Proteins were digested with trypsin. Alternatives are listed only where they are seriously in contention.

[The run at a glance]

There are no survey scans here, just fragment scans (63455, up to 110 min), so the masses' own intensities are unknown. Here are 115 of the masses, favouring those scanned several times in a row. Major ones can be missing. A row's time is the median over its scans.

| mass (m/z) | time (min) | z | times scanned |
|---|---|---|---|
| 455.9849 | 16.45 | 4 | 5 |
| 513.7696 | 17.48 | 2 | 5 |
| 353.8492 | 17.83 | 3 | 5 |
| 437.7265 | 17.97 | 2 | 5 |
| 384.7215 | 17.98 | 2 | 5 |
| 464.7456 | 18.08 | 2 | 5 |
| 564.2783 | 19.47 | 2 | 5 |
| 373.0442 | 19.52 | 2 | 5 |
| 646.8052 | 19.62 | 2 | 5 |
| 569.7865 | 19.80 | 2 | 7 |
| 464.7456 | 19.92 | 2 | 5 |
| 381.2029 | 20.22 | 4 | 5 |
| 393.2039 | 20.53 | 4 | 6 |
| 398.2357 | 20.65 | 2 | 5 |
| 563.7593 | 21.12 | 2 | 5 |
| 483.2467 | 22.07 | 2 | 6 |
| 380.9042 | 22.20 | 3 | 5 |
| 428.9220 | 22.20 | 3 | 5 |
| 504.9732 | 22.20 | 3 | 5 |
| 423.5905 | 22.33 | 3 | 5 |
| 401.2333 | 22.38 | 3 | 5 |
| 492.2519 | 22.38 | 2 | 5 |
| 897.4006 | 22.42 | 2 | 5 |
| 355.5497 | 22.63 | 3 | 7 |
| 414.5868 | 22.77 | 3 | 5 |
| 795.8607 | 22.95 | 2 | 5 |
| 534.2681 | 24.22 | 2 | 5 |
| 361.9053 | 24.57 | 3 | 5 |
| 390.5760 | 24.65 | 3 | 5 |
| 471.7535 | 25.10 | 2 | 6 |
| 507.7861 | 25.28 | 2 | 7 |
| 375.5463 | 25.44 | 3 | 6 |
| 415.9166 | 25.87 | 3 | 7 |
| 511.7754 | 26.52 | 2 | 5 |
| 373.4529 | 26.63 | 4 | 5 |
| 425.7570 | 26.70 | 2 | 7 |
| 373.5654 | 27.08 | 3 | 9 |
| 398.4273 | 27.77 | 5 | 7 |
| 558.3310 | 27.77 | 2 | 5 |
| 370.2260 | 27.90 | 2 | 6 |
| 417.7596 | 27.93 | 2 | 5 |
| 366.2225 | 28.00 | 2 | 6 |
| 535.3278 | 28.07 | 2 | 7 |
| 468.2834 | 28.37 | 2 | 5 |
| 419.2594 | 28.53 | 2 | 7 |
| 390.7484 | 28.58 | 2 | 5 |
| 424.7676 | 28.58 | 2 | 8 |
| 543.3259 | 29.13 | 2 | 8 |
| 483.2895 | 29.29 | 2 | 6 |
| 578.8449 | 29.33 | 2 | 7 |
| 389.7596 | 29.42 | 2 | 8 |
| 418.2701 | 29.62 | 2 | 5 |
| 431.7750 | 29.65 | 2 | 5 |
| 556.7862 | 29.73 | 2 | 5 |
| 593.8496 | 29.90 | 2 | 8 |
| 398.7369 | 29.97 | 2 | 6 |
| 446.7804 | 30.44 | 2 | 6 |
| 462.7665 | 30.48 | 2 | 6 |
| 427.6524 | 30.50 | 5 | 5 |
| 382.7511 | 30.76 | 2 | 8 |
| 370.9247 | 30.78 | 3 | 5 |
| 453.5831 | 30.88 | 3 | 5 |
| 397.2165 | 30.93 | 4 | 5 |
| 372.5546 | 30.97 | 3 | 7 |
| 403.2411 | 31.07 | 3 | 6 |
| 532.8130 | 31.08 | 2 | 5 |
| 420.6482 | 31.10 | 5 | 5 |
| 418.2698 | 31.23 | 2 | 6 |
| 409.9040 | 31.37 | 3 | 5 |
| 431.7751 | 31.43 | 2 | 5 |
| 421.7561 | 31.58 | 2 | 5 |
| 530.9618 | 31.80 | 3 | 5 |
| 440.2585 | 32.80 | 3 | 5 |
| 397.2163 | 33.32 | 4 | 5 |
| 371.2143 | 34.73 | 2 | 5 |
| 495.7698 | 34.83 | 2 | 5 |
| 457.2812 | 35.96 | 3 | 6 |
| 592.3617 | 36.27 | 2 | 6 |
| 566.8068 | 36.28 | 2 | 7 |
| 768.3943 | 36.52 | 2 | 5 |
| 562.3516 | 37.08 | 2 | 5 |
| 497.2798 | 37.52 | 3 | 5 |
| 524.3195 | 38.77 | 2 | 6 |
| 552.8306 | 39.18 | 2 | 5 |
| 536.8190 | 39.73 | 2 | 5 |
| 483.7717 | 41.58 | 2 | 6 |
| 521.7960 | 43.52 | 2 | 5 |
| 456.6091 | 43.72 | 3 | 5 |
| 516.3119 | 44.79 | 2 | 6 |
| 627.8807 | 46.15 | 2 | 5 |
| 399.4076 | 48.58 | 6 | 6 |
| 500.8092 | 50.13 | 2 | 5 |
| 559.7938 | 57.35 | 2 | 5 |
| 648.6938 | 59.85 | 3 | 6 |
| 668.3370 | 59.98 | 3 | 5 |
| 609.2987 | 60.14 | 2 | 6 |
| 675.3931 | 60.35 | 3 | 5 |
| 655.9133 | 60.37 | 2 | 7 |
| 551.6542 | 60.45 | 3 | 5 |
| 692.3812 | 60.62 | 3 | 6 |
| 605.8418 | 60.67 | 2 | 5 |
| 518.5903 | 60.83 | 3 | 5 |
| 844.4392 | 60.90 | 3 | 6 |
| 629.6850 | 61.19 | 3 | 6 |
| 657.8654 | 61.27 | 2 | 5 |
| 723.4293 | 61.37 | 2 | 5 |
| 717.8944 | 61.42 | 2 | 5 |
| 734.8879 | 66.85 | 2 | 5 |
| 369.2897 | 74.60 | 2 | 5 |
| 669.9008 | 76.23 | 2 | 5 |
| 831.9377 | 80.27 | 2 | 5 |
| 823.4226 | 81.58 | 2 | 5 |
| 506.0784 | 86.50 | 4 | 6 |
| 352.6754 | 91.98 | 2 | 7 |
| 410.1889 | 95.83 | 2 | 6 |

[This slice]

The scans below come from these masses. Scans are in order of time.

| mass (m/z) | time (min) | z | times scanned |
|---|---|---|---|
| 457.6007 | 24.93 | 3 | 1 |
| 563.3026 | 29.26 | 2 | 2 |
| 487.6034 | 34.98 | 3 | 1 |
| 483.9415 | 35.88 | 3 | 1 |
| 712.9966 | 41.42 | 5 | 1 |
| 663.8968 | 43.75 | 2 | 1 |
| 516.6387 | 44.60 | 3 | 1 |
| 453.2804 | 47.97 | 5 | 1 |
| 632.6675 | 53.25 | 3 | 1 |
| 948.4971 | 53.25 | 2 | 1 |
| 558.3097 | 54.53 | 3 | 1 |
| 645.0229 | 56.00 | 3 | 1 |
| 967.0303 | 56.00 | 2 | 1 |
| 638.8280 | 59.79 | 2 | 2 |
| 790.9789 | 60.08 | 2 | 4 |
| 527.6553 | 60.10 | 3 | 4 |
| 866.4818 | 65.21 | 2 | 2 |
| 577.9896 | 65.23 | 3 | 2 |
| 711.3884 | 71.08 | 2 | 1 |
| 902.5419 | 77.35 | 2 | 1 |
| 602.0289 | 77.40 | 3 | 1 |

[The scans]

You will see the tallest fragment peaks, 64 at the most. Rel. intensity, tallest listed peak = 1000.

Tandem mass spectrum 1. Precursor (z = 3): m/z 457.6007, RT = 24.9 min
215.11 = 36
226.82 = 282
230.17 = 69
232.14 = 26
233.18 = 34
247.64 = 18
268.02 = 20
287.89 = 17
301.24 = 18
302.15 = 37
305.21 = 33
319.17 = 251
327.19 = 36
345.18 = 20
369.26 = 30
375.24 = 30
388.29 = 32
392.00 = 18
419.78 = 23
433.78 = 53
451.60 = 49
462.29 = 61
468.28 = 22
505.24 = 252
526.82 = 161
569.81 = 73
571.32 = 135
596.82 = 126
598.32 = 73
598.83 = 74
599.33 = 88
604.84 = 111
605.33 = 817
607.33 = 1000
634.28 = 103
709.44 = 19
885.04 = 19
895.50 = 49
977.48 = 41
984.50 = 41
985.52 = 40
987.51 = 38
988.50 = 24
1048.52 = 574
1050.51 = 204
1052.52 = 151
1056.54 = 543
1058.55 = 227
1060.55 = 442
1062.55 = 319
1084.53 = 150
Explained peaks:
232.14  y(2)
319.17  y(3)
505.24  y(5)
634.28  y(6)
369.26  b(1)^2
433.78  b(2)^2
462.29  b(3)^2
526.82  b(4)^2
215.11  y(2)-NH3
302.15  y(3)-NH3
451.60  precursor-H2O^3
305.21  intact tag
Assignment: [+304.2071]-K[+304.2071]EGESGR (confidence 0.99)

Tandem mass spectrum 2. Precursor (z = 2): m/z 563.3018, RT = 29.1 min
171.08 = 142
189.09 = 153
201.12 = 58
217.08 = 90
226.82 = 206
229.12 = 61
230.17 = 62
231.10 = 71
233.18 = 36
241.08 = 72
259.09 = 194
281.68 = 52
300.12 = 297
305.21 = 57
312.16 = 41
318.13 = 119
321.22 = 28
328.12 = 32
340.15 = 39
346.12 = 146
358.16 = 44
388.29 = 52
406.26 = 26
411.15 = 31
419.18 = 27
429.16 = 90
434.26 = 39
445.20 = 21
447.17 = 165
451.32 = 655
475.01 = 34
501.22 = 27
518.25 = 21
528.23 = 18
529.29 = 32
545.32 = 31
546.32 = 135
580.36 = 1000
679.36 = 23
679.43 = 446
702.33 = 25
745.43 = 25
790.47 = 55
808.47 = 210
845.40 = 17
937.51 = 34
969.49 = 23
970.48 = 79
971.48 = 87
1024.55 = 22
Explained peaks:
451.32  y(1)
580.36  y(2)
679.43  y(3)
808.47  y(4)
937.51  y(5)
1024.55  y(6)
189.09  b(2)
318.13  b(3)
447.17  b(4)
790.47  y(4)-H2O
171.08  b(2)-H2O
300.12  b(3)-H2O
429.16  b(4)-H2O
528.23  b(5)-H2O
419.18  a(4)
201.12  internal-EV-CO
217.08  internal-SE
229.12  internal-EV
231.10  internal-EE-CO
241.08  internal-EE-H2O
259.09  internal-EE
328.12  internal-SEE-H2O
340.15  internal-EEV-H2O
346.12  internal-SEE
358.16  internal-EEV
445.20  internal-SEEV
305.21  intact tag
Assignment: TSEEVEK[+304.2071] (confidence 0.99)

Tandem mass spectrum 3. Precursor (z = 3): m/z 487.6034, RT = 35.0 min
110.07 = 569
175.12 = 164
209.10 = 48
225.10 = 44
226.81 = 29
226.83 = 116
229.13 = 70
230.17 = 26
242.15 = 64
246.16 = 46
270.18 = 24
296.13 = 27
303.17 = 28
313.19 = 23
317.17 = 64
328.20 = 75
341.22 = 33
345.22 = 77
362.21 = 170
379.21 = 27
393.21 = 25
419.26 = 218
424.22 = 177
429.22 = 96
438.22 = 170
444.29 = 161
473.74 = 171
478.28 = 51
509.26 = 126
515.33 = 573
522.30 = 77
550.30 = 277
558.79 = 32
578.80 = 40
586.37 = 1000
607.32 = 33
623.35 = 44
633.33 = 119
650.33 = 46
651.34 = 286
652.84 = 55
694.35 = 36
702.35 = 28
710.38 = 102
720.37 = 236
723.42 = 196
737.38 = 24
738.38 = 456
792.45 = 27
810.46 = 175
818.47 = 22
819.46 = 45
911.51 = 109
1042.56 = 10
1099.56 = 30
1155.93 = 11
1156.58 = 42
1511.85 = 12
Explained peaks:
175.12  y(1)
246.16  y(2)
345.22  y(3)
444.29  y(4)
515.33  y(5)
586.37  y(6)
723.42  y(7)
362.21  y(7)^2
810.46  y(8)
911.51  y(9)
1099.56  y(11)
419.26  b(2)
550.30  b(3)
651.34  b(4)
738.38  b(5)
438.22  b(6)^2
473.74  b(7)^2
509.26  b(8)^2
558.79  b(9)^2
229.13  y(2)-NH3
328.20  y(3)-NH3
792.45  y(8)-H2O
633.33  b(4)-H2O
720.37  b(5)-H2O
429.22  b(6)-H2O^2
522.30  a(3)
623.35  a(4)
710.38  a(5)
209.10  internal-HA
225.10  internal-SH
242.15  internal-AAV
270.18  internal-AVV
296.13  internal-SHA
341.22  internal-AAVV
379.21  internal-HAAV
110.07  imm H
Assignment: [+304.2071]-GGMTSHAAVVAR (confidence 0.99)

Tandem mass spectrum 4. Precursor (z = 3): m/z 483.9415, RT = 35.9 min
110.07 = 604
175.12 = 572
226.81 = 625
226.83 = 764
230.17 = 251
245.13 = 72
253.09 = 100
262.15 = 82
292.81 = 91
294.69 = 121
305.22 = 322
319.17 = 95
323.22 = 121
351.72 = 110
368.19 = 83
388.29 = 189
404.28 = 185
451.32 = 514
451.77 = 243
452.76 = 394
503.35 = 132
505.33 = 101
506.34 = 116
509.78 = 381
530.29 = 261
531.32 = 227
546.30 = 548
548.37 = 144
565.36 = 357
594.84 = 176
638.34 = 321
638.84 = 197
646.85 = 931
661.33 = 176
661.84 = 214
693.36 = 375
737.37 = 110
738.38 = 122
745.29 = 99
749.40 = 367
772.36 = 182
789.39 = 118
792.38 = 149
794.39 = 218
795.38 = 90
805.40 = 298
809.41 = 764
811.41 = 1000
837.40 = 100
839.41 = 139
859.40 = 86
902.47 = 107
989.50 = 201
Explained peaks:
175.12  y(1)
262.15  y(2)
319.17  y(3)
546.30  y(5)
661.33  y(6)
789.39  y(7)
902.47  y(8)
989.50  y(9)
452.76  b(5)^2
509.78  b(6)^2
594.84  b(8)^2
245.13  y(2)-NH3
772.36  y(7)-NH3
531.32  b(2)-NH3
305.22  intact tag
Assignment: [+304.2071]-RSLQDNLGSR (confidence 0.99)

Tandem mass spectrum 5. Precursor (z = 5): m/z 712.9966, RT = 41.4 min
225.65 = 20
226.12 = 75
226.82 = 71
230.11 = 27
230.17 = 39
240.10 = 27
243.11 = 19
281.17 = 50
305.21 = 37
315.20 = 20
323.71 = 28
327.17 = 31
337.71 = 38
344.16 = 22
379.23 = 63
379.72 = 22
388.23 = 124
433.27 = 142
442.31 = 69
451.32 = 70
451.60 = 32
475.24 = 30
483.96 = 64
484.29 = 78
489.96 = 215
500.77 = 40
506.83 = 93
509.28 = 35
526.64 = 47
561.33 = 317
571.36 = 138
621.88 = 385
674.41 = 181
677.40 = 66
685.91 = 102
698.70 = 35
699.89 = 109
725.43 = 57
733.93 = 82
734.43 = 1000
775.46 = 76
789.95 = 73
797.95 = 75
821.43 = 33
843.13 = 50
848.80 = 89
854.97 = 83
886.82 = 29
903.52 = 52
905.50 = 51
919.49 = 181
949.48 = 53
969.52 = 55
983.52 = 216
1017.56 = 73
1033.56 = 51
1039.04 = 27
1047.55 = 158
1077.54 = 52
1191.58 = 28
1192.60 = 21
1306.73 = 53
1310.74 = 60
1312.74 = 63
Explained peaks:
451.32  y(1)
442.31  y(2)^2
506.83  y(3)^2
571.36  y(4)^2
621.88  y(5)^2
685.91  y(6)^2
734.43  y(7)^2
489.96  y(7)^3
848.80  y(16)^3
886.82  y(17)^3
433.27  b(1)
561.33  b(2)
674.41  b(3)
775.46  b(4)
903.52  b(5)
1017.56  b(6)
699.89  b(9)^2
797.95  b(11)^2
854.97  b(12)^2
919.49  b(13)^2
983.52  b(14)^2
1047.55  b(15)^2
677.40  y(6)-NH3^2
725.43  y(7)-H2O^2
789.95  y(8)-NH3^2
1039.04  b(15)-NH3^2
226.12  internal-PQ
230.11  internal-TQ
243.11  internal-QN
327.17  internal-PQT
344.16  internal-TQN
305.21  intact tag
Assignment: [+304.2071]-QQITQNPQRPVNEQQPQTEEK[+304.2071]K[+304.2071] (confidence 0.99)

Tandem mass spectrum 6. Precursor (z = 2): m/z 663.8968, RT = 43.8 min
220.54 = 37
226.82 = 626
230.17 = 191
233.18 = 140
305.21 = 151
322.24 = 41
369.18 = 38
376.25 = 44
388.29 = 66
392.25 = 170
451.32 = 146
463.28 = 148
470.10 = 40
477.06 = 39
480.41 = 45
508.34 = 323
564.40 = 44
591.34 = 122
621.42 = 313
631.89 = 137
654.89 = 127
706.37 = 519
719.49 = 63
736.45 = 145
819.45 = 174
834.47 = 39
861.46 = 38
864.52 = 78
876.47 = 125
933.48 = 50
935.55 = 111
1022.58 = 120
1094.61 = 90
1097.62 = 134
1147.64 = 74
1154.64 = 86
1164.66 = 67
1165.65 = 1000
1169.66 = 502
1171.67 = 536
Explained peaks:
451.32  y(1)
508.34  y(2)
621.42  y(3)
736.45  y(4)
864.52  y(5)
935.55  y(6)
392.25  b(1)
463.28  b(2)
591.34  b(3)
706.37  b(4)
819.45  b(5)
876.47  b(6)
654.89  precursor-H2O^2
305.21  intact tag
Assignment: [+304.2071]-SAQDLGK[+304.2071] (confidence 0.95)

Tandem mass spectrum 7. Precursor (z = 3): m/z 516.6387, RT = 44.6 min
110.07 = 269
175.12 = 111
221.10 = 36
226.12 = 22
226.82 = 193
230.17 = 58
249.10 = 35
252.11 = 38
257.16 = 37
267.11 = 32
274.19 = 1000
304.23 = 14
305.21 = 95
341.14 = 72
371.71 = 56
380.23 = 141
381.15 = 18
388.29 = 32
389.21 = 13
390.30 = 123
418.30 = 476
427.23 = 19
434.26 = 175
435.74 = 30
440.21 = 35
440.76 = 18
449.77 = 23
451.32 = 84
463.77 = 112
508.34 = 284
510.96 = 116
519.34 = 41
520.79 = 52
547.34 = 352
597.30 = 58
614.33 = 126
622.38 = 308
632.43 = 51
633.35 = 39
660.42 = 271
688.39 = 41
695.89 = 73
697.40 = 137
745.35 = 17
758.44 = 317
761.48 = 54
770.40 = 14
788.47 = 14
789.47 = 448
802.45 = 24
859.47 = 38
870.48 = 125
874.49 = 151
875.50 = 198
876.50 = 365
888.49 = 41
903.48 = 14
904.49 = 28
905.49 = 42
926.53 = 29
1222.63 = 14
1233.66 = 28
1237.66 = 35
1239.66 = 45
Explained peaks:
451.32  y(1)
508.34  y(2)
622.38  y(3)
380.23  y(4)^2
888.49  y(5)
434.26  b(1)
547.34  b(2)
660.42  b(3)
789.47  b(4)
926.53  b(5)
463.77  b(5)^2
520.79  b(6)^2
371.71  y(4)-NH3^2
870.48  y(5)-H2O
435.74  y(5)-H2O^2
519.34  a(2)
632.43  a(3)
761.48  a(4)
510.96  precursor-NH3^3
249.10  internal-EH-H2O
252.11  internal-HN
267.11  internal-EH
381.15  internal-EHN
110.07  imm H
305.21  intact tag
Assignment: [+304.2071]-ELIEHNGK[+304.2071] (confidence 0.99)

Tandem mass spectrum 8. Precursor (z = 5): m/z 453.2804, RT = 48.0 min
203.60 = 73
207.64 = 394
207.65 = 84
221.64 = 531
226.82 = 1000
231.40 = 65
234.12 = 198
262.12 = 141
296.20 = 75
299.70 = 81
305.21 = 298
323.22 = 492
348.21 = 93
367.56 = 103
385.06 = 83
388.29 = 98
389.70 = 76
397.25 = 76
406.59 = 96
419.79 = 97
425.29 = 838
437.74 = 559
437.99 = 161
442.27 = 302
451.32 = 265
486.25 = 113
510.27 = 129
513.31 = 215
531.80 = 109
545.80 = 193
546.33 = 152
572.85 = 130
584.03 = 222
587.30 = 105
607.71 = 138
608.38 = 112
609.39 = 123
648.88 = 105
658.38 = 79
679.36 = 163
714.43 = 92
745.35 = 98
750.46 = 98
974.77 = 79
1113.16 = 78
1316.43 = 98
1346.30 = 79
Explained peaks: none
Assignment: unassigned

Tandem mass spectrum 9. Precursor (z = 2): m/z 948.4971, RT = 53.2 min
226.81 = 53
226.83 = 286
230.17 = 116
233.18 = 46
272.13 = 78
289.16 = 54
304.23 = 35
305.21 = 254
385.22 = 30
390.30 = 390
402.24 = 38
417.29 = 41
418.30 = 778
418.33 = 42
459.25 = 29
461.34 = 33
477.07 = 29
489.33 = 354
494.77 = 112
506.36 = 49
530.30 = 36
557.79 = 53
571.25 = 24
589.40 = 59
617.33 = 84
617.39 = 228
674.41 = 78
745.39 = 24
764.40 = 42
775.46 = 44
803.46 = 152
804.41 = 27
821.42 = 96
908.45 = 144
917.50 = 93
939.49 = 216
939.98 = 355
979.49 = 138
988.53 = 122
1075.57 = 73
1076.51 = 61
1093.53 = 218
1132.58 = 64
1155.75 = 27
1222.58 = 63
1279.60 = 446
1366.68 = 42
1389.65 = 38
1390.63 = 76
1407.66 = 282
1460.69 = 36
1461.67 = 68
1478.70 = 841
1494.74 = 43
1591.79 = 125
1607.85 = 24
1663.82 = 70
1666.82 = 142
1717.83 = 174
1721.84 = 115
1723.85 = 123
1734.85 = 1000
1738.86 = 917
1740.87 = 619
Explained peaks:
289.16  y(2)
402.24  y(3)
530.30  y(4)
617.33  y(5)
764.40  y(6)
821.42  y(7)
908.45  y(8)
979.49  y(9)
1093.53  y(10)
1222.58  y(11)
1279.60  y(12)
1407.66  y(13)
1478.70  y(14)
418.30  b(1)
489.33  b(2)
617.39  b(3)
674.41  b(4)
803.46  b(5)
917.50  b(6)
988.53  b(7)
1075.57  b(8)
1132.58  b(9)
1366.68  b(11)
1494.74  b(12)
1607.85  b(13)
272.13  y(2)-NH3
385.22  y(3)-NH3
804.41  y(7)-NH3
1076.51  y(10)-NH3
1389.65  y(13)-H2O
1390.63  y(13)-NH3
1460.69  y(14)-H2O
1461.67  y(14)-NH3
390.30  a(1)
461.34  a(2)
589.40  a(3)
775.46  a(5)
939.49  precursor-H2O^2
939.98  precursor-NH3^2
305.21  intact tag
Assignment: [+304.2071]-IAQGENASGFSQINR (confidence 0.99)

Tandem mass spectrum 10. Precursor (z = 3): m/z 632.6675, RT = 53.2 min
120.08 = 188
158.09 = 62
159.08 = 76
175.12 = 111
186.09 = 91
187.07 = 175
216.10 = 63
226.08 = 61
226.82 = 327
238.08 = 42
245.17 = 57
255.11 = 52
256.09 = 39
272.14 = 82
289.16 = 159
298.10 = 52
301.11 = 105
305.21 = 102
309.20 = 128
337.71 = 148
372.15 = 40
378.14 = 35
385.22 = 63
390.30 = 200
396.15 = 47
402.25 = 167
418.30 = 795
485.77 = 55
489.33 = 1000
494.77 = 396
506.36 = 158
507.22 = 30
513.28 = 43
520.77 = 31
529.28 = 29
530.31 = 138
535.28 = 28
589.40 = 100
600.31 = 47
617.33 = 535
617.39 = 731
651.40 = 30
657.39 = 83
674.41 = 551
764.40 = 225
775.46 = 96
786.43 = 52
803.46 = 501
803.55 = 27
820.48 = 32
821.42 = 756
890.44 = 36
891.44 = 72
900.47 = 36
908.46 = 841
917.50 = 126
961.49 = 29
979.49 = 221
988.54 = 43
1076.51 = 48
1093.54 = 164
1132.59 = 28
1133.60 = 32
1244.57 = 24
The same neutral mass as scan 9, at another charge and at about the same time. Recurring here: scan 9's y(3), y(4), y(5), y(6), y(7), y(8), y(9) and y(10).
Explained peaks:
175.12  y(1)
289.16  y(2)
402.25  y(3)
530.31  y(4)
617.33  y(5)
764.40  y(6)
821.42  y(7)
908.46  y(8)
979.49  y(9)
1093.54  y(10)
418.30  b(1)
489.33  b(2)
617.39  b(3)
674.41  b(4)
803.46  b(5)
917.50  b(6)
988.54  b(7)
1132.59  b(9)
158.09  y(1)-NH3
272.14  y(2)-NH3
385.22  y(3)-NH3
513.28  y(4)-NH3
600.31  y(5)-NH3
890.44  y(8)-H2O
891.44  y(8)-NH3
961.49  y(9)-H2O
1076.51  y(10)-NH3
657.39  b(4)-NH3
786.43  b(5)-NH3
900.47  b(6)-NH3
390.30  a(1)
589.40  a(3)
775.46  a(5)
159.08  internal-AS
186.09  internal-QG
187.07  internal-GE
216.10  internal-SQ
301.11  internal-GEN
372.15  internal-GENA
120.08  imm F
305.21  intact tag
1133.60  b(9) M+1
Assignment: [+304.2071]-IAQGENASGFSQINR (confidence 0.99)

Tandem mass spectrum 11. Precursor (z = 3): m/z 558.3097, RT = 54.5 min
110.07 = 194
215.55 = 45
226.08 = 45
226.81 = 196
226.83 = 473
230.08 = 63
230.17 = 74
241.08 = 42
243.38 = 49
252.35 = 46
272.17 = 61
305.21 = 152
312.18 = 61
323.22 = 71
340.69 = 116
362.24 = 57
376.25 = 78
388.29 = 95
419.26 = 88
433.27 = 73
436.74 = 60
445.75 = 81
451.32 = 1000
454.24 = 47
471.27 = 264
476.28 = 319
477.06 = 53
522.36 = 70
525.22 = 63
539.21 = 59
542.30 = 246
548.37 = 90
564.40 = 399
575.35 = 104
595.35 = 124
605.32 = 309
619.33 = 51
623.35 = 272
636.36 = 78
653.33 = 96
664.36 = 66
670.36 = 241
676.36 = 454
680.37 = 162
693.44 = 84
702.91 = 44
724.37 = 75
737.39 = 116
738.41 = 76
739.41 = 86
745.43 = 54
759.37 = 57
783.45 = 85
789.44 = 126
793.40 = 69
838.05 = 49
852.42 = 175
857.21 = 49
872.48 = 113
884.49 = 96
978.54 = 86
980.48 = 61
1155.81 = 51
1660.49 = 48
Explained peaks:
451.32  y(1)
564.40  y(2)
693.44  y(3)
362.24  b(1)
419.26  b(2)
476.28  b(3)
623.35  b(4)
680.37  b(5)
737.39  b(6)
852.42  b(7)
980.48  b(8)
595.35  a(4)
230.08  internal-GGD
305.21  intact tag
Assignment: [+304.2071]-GGGFGGDQELK[+304.2071] (confidence 0.99)

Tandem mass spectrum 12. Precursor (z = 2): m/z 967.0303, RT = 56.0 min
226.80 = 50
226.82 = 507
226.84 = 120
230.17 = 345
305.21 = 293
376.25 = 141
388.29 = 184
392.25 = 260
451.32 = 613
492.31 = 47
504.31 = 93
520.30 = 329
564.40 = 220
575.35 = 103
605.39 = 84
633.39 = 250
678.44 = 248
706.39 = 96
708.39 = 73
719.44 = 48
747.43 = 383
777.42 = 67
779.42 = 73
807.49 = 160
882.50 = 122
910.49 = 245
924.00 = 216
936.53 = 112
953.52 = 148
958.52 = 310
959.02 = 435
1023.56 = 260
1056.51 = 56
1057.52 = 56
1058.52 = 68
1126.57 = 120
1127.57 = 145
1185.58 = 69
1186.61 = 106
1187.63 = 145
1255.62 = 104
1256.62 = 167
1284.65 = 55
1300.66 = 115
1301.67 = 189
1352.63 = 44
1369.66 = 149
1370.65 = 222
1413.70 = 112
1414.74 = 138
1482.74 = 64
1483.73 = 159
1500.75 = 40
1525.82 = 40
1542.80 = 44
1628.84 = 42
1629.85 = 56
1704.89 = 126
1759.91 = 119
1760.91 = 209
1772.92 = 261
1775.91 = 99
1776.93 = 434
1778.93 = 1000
Explained peaks:
451.32  y(1)
564.40  y(2)
678.44  y(3)
807.49  y(4)
936.53  y(5)
1023.56  y(6)
1300.66  y(8)
392.25  b(1)
520.30  b(2)
633.39  b(3)
747.43  b(4)
910.49  b(5)
1126.57  b(7)
1255.62  b(8)
1369.66  b(9)
1482.74  b(10)
1352.63  b(9)-NH3
492.31  a(2)
605.39  a(3)
719.44  a(4)
882.50  a(5)
958.52  precursor-NH3^2
305.21  intact tag
959.02  precursor-NH3^2 M+1
1127.57  b(7) M+1
1370.65  b(9) M+1
Assignment: [+304.2071]-SQLNYSEENLK[+304.2071] (confidence 0.99)

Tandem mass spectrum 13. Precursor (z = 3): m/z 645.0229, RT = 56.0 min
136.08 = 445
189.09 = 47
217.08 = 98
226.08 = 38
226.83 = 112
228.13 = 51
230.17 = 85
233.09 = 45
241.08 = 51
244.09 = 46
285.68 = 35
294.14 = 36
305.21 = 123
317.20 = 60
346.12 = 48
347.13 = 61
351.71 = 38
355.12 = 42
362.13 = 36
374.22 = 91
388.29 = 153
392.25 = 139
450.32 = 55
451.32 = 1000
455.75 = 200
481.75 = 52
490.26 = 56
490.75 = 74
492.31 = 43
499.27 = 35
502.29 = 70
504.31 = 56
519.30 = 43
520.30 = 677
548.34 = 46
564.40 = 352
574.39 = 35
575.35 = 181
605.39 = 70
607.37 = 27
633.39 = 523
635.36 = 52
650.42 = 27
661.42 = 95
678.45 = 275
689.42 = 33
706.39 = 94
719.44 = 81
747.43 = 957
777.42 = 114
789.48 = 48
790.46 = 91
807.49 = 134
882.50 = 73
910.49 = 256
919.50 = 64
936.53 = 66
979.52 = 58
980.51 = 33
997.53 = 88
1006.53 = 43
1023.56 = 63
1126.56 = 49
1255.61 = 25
The same neutral mass as scan 12, at another charge and at about the same time. Shared peaks include scan 12's b(7), b(8), y(1), y(2), y(3), y(4), y(5) and y(6).
Explained peaks:
451.32  y(1)
564.40  y(2)
678.45  y(3)
807.49  y(4)
936.53  y(5)
1023.56  y(6)
392.25  b(1)
520.30  b(2)
633.39  b(3)
747.43  b(4)
910.49  b(5)
997.53  b(6)
1126.56  b(7)
1255.61  b(8)
661.42  y(3)-NH3
789.48  y(4)-H2O
790.46  y(4)-NH3
919.50  y(5)-NH3
1006.53  y(6)-NH3
502.29  b(2)-H2O
979.52  b(6)-H2O
980.51  b(6)-NH3
492.31  a(2)
605.39  a(3)
719.44  a(4)
882.50  a(5)
189.09  internal-SE-CO
217.08  internal-SE
226.08  internal-EN-H2O
228.13  internal-LN
244.09  internal-EN
346.12  internal-SEE
136.08  imm Y
305.21  intact tag
Assignment: [+304.2071]-SQLNYSEENLK[+304.2071] (confidence 0.99)

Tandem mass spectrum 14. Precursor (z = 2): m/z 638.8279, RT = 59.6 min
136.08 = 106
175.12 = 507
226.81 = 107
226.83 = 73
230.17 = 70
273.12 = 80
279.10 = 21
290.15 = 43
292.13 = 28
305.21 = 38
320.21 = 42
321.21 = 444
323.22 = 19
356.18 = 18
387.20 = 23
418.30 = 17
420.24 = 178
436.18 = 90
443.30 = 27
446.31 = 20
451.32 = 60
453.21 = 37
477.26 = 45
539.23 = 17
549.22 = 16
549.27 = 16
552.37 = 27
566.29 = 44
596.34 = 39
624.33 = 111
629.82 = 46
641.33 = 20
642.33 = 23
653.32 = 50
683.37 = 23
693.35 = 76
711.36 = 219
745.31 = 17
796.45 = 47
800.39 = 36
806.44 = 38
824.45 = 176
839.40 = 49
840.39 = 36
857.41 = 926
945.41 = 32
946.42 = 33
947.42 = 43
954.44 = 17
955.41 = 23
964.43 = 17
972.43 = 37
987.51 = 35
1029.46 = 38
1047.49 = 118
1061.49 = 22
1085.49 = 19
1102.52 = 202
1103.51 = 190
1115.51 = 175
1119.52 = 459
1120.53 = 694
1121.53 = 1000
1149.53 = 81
Explained peaks:
175.12  y(1)
290.15  y(2)
453.21  y(3)
566.29  y(4)
653.32  y(5)
800.39  y(6)
857.41  y(7)
420.24  b(1)
477.26  b(2)
624.33  b(3)
711.36  b(4)
824.45  b(5)
987.51  b(6)
273.12  y(2)-NH3
436.18  y(3)-NH3
549.27  y(4)-NH3
839.40  y(7)-H2O
840.39  y(7)-NH3
693.35  b(4)-H2O
806.44  b(5)-H2O
596.34  a(3)
683.37  a(4)
796.45  a(5)
629.82  precursor-H2O^2
279.10  internal-YD
292.13  internal-GFS
136.08  imm Y
305.21  intact tag
Assignment: [+304.2071]-DGFSLYDR (confidence 0.99)

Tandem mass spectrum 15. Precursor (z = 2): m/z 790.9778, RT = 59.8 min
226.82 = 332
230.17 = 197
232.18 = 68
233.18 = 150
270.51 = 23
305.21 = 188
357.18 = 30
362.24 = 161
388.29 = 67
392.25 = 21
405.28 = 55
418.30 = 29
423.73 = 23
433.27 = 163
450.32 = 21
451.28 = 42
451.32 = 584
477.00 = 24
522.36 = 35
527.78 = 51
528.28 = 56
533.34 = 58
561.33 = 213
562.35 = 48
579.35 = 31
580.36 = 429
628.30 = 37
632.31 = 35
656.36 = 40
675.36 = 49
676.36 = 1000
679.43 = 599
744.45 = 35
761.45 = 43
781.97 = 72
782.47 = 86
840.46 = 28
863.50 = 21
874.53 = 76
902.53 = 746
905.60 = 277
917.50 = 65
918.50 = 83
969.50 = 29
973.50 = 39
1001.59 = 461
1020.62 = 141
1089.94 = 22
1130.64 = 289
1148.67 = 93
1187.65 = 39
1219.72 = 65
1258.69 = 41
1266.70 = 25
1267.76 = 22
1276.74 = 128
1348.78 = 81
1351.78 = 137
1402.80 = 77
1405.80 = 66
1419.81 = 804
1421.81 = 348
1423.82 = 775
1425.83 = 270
Explained peaks:
451.32  y(1)
580.36  y(2)
679.43  y(3)
905.60  y(5)
1020.62  y(6)
1148.67  y(7)
1219.72  y(8)
362.24  b(1)
433.27  b(2)
561.33  b(3)
676.36  b(4)
902.53  b(6)
1001.59  b(7)
1130.64  b(8)
562.35  y(2)-H2O
405.28  a(2)
533.34  a(3)
874.53  a(6)
781.97  precursor-H2O^2
782.47  precursor-NH3^2
357.18  internal-QDI
305.21  intact tag
Assignment: [+304.2071]-GAQDIIVEK[+304.2071] (confidence 0.50); [+304.2071]-GAQDILVEK[+304.2071] (confidence 0.50)

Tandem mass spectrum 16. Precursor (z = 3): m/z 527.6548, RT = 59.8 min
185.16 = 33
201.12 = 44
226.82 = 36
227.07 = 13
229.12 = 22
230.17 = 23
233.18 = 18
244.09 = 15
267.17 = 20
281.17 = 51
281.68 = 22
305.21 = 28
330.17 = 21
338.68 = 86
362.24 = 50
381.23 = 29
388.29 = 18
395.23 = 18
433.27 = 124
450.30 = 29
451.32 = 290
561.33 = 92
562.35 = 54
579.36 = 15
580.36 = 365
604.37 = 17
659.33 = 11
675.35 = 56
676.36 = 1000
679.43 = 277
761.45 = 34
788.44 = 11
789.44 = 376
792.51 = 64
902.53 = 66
Explained peaks:
451.32  y(1)
580.36  y(2)
679.43  y(3)
792.51  y(4)
362.24  b(1)
433.27  b(2)
561.33  b(3)
676.36  b(4)
789.44  b(5)
902.53  b(6)
562.35  y(2)-H2O
281.68  y(2)-H2O^2
659.33  b(4)-NH3
761.45  a(5)
201.12  internal-DI-CO
229.12  internal-DI
244.09  internal-QD
305.21  intact tag
Assignment: [+304.2071]-GAQDIIVEK[+304.2071] (confidence 0.50); [+304.2071]-GAQDILVEK[+304.2071] (confidence 0.50)

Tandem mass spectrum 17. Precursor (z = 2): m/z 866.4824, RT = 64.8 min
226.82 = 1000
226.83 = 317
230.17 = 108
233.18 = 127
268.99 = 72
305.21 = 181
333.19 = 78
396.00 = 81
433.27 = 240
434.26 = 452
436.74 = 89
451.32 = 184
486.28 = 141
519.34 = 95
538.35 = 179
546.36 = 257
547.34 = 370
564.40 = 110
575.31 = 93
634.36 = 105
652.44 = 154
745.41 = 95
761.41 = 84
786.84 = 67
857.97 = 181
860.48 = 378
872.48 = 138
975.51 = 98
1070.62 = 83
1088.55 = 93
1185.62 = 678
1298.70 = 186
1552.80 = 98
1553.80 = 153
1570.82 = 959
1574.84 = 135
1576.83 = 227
Explained peaks:
333.19  y(3)
575.31  y(5)
761.41  y(7)
860.48  y(8)
1088.55  y(10)
1185.62  y(11)
1298.70  y(12)
434.26  b(1)
547.34  b(2)
872.48  b(5)
1070.62  b(7)
519.34  a(2)
857.97  precursor-NH3^2
305.21  intact tag
Assignment: [+304.2071]-Q[+0.9840]IPNNVVSLESAR (confidence 0.99)

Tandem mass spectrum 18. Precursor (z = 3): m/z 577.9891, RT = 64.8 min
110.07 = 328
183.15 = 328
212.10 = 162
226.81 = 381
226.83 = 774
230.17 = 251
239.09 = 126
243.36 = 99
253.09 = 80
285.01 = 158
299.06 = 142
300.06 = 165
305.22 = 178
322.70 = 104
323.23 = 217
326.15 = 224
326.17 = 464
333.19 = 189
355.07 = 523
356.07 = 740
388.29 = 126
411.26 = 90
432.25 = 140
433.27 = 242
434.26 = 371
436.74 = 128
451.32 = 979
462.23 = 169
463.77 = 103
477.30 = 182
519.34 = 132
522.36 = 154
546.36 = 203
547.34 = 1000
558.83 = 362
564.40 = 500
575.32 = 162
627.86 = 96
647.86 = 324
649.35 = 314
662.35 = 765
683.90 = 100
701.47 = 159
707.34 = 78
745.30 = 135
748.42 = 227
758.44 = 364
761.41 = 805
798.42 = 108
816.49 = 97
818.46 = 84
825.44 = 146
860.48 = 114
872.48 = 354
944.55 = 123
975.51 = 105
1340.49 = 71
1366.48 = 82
The same neutral mass as scan 17, at another charge and at about the same time. The peaks in common include that scan's b(1), b(2), b(5), y(3), y(5), y(7) and y(8).
Explained peaks:
333.19  y(3)
462.23  y(4)
575.32  y(5)
662.35  y(6)
761.41  y(7)
860.48  y(8)
434.26  b(1)
547.34  b(2)
758.44  b(4)
872.48  b(5)
519.34  a(2)
326.15  internal-PNN
305.22  intact tag
Assignment: [+304.2071]-Q[+0.9840]IPNNVVSLESAR (confidence 0.75); [+304.2071]-QIPN[+0.9840]NVVSLESAR (confidence 0.15)

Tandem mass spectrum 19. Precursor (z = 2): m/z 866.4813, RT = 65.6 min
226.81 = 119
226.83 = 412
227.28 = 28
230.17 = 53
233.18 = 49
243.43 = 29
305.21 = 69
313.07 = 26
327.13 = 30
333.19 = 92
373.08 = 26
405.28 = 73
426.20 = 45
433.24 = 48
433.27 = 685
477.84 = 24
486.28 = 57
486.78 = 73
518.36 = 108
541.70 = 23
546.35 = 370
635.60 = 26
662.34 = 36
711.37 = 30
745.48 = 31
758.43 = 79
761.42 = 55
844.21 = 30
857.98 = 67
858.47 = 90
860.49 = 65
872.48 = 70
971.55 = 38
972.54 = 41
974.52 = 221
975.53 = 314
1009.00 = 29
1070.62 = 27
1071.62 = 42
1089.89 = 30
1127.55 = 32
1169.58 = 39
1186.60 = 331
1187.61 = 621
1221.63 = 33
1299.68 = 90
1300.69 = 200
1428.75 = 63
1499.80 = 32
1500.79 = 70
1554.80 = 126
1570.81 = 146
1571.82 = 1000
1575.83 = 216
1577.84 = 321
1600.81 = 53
The same precursor as scan 17. A modification may sit on another residue here, which would move the fragments between the two sites. Recurring here: that scan's b(5), b(7), y(3), y(7) and y(8).
Explained peaks:
333.19  y(3)
662.34  y(6)
761.42  y(7)
860.49  y(8)
974.52  y(9)
1186.60  y(11)
1299.68  y(12)
433.27  b(1)
546.35  b(2)
758.43  b(4)
872.48  b(5)
971.55  b(6)
1070.62  b(7)
1169.58  y(11)-NH3
405.28  a(1)
518.36  a(2)
857.98  precursor-NH3^2
327.13  internal-PN[+0.9840]N
426.20  internal-PN[+0.9840]NV
305.21  intact tag
858.47  precursor-NH3^2 M+1
972.54  b(6) M+1
Assignment: [+304.2071]-QIPN[+0.9840]NVVSLESAR (confidence 0.98)

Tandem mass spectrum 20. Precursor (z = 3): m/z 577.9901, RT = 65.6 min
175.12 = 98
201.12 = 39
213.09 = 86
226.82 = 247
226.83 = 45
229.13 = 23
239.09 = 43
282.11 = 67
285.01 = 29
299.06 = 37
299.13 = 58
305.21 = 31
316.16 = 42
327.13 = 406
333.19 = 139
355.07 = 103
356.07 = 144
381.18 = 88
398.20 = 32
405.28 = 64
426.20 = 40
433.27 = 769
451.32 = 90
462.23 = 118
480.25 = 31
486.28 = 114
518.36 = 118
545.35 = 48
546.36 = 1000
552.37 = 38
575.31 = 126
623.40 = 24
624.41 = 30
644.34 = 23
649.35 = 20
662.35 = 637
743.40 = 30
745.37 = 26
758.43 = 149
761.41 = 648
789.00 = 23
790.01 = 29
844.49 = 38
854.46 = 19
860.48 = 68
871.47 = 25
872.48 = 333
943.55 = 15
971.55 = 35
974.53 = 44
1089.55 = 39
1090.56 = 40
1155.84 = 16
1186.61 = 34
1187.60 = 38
Same neutral mass as scan 19, at another charge and at about the same time. Shared peaks include scan 19's b(5), b(6), y(3), y(6), y(7), y(8), y(9) and y(11).
Explained peaks:
175.12  y(1)
333.19  y(3)
462.23  y(4)
575.31  y(5)
662.35  y(6)
761.41  y(7)
860.48  y(8)
974.53  y(9)
1089.55  y(10)
1186.61  y(11)
433.27  b(1)
546.36  b(2)
758.43  b(4)
872.48  b(5)
971.55  b(6)
229.13  y(2)-NH3
316.16  y(3)-NH3
644.34  y(6)-H2O
743.40  y(7)-H2O
854.46  b(5)-H2O
405.28  a(1)
518.36  a(2)
844.49  a(5)
943.55  a(6)
201.12  internal-SL
213.09  internal-PN[+0.9840]
327.13  internal-PN[+0.9840]N
426.20  internal-PN[+0.9840]NV
305.21  intact tag
1090.56  y(10) M+1
Assignment: [+304.2071]-QIPN[+0.9840]NVVSLESAR (confidence 0.99)

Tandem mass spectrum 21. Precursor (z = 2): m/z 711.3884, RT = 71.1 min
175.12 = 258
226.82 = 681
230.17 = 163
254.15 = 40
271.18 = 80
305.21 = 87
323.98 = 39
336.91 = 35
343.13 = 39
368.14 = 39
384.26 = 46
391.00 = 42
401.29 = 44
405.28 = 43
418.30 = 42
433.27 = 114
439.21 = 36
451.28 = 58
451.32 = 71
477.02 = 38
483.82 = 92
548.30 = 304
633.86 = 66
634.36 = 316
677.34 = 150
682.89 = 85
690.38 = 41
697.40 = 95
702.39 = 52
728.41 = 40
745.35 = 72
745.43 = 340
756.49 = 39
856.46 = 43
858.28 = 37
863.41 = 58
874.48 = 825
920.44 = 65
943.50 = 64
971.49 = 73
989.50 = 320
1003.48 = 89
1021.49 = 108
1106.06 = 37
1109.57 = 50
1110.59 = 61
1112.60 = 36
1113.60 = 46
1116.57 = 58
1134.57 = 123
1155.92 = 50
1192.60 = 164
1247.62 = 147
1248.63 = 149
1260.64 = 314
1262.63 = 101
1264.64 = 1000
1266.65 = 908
Explained peaks:
175.12  y(1)
401.29  y(3)
745.43  y(6)
874.48  y(7)
989.50  y(8)
433.27  b(1)
548.30  b(2)
677.34  b(3)
863.41  b(4)
920.44  b(5)
1021.49  b(6)
1134.57  b(7)
271.18  y(2)-NH3
384.26  y(3)-NH3
728.41  y(6)-NH3
856.46  y(7)-H2O
971.49  y(8)-H2O
1003.48  b(6)-H2O
1116.57  b(7)-H2O
405.28  a(1)
702.39  precursor-H2O^2
305.21  intact tag
Assignment: [+304.2071]-QN[+0.9840]EWGTLLR (confidence 0.99)

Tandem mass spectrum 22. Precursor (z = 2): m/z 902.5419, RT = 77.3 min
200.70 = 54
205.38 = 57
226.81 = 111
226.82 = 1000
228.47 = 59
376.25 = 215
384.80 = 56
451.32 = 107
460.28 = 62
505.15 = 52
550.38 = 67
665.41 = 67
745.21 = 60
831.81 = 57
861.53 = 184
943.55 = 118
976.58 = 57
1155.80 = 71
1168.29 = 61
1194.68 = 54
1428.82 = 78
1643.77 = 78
Explained peaks:
451.32  y(1)
550.38  y(2)
665.41  y(3)
861.53  y(5)
976.58  y(6)
1428.82  y(10)
376.25  b(1)
943.55  b(6)
Assignment: [+304.2071]-APLEIDPVDVK[+304.2071] (confidence 0.99)

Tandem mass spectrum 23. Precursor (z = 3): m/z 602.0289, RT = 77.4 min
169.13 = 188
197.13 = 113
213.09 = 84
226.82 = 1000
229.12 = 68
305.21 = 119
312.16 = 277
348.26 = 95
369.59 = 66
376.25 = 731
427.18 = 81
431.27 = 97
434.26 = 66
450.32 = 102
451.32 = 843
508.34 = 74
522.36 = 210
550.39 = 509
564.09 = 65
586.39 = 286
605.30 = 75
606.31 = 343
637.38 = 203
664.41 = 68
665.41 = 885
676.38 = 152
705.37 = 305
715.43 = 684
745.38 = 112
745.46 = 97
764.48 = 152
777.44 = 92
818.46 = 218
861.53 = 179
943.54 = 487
Same neutral mass as scan 22, at another charge and at about the same time. The peaks in common include scan 22's b(1), b(6), y(1), y(2), y(3) and y(5).
Explained peaks:
451.32  y(1)
550.39  y(2)
665.41  y(3)
764.48  y(4)
861.53  y(5)
431.27  y(5)^2
376.25  b(1)
586.39  b(3)
715.43  b(4)
943.54  b(6)
348.26  a(1)
169.13  internal-PV-CO
197.13  internal-PV
213.09  internal-DP
229.12  internal-ID
312.16  internal-DPV
427.18  internal-DPVD
305.21  intact tag
Assignment: [+304.2071]-APLEIDPVDVK[+304.2071] (confidence 0.99)

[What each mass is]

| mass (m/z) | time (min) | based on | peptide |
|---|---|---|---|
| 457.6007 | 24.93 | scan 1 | [+304.2071]-K[+304.2071]EGESGR |
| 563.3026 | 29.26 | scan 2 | TSEEVEK[+304.2071] |
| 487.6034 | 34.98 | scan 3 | [+304.2071]-GGMTSHAAVVAR |
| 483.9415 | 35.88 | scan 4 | [+304.2071]-RSLQDNLGSR |
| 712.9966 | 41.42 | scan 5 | [+304.2071]-QQITQNPQRPVNEQQPQTEEK[+304.2071]K[+304.2071] |
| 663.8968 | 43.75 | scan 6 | [+304.2071]-SAQDLGK[+304.2071] |
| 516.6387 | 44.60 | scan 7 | [+304.2071]-ELIEHNGK[+304.2071] |
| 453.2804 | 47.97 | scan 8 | unknown |
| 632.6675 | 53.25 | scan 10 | [+304.2071]-IAQGENASGFSQINR |
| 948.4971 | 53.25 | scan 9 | [+304.2071]-IAQGENASGFSQINR |
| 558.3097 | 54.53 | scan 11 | [+304.2071]-GGGFGGDQELK[+304.2071] |
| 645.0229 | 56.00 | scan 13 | [+304.2071]-SQLNYSEENLK[+304.2071] |
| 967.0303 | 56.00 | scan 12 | [+304.2071]-SQLNYSEENLK[+304.2071] |
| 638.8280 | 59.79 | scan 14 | [+304.2071]-DGFSLYDR |
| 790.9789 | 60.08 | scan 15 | [+304.2071]-GAQDIIVEK[+304.2071] (I or L uncertain) |
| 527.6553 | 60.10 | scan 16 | [+304.2071]-GAQDIIVEK[+304.2071] (I or L uncertain) |
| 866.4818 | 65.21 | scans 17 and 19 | [+304.2071]-Q[+0.9840]IPNNVVSLESAR |
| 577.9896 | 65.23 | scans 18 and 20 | [+304.2071]-QIPN[+0.9840]NVVSLESAR |
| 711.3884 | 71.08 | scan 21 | [+304.2071]-QN[+0.9840]EWGTLLR |
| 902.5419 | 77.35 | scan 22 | [+304.2071]-APLEIDPVDVK[+304.2071] |
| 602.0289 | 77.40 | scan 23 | [+304.2071]-APLEIDPVDVK[+304.2071] |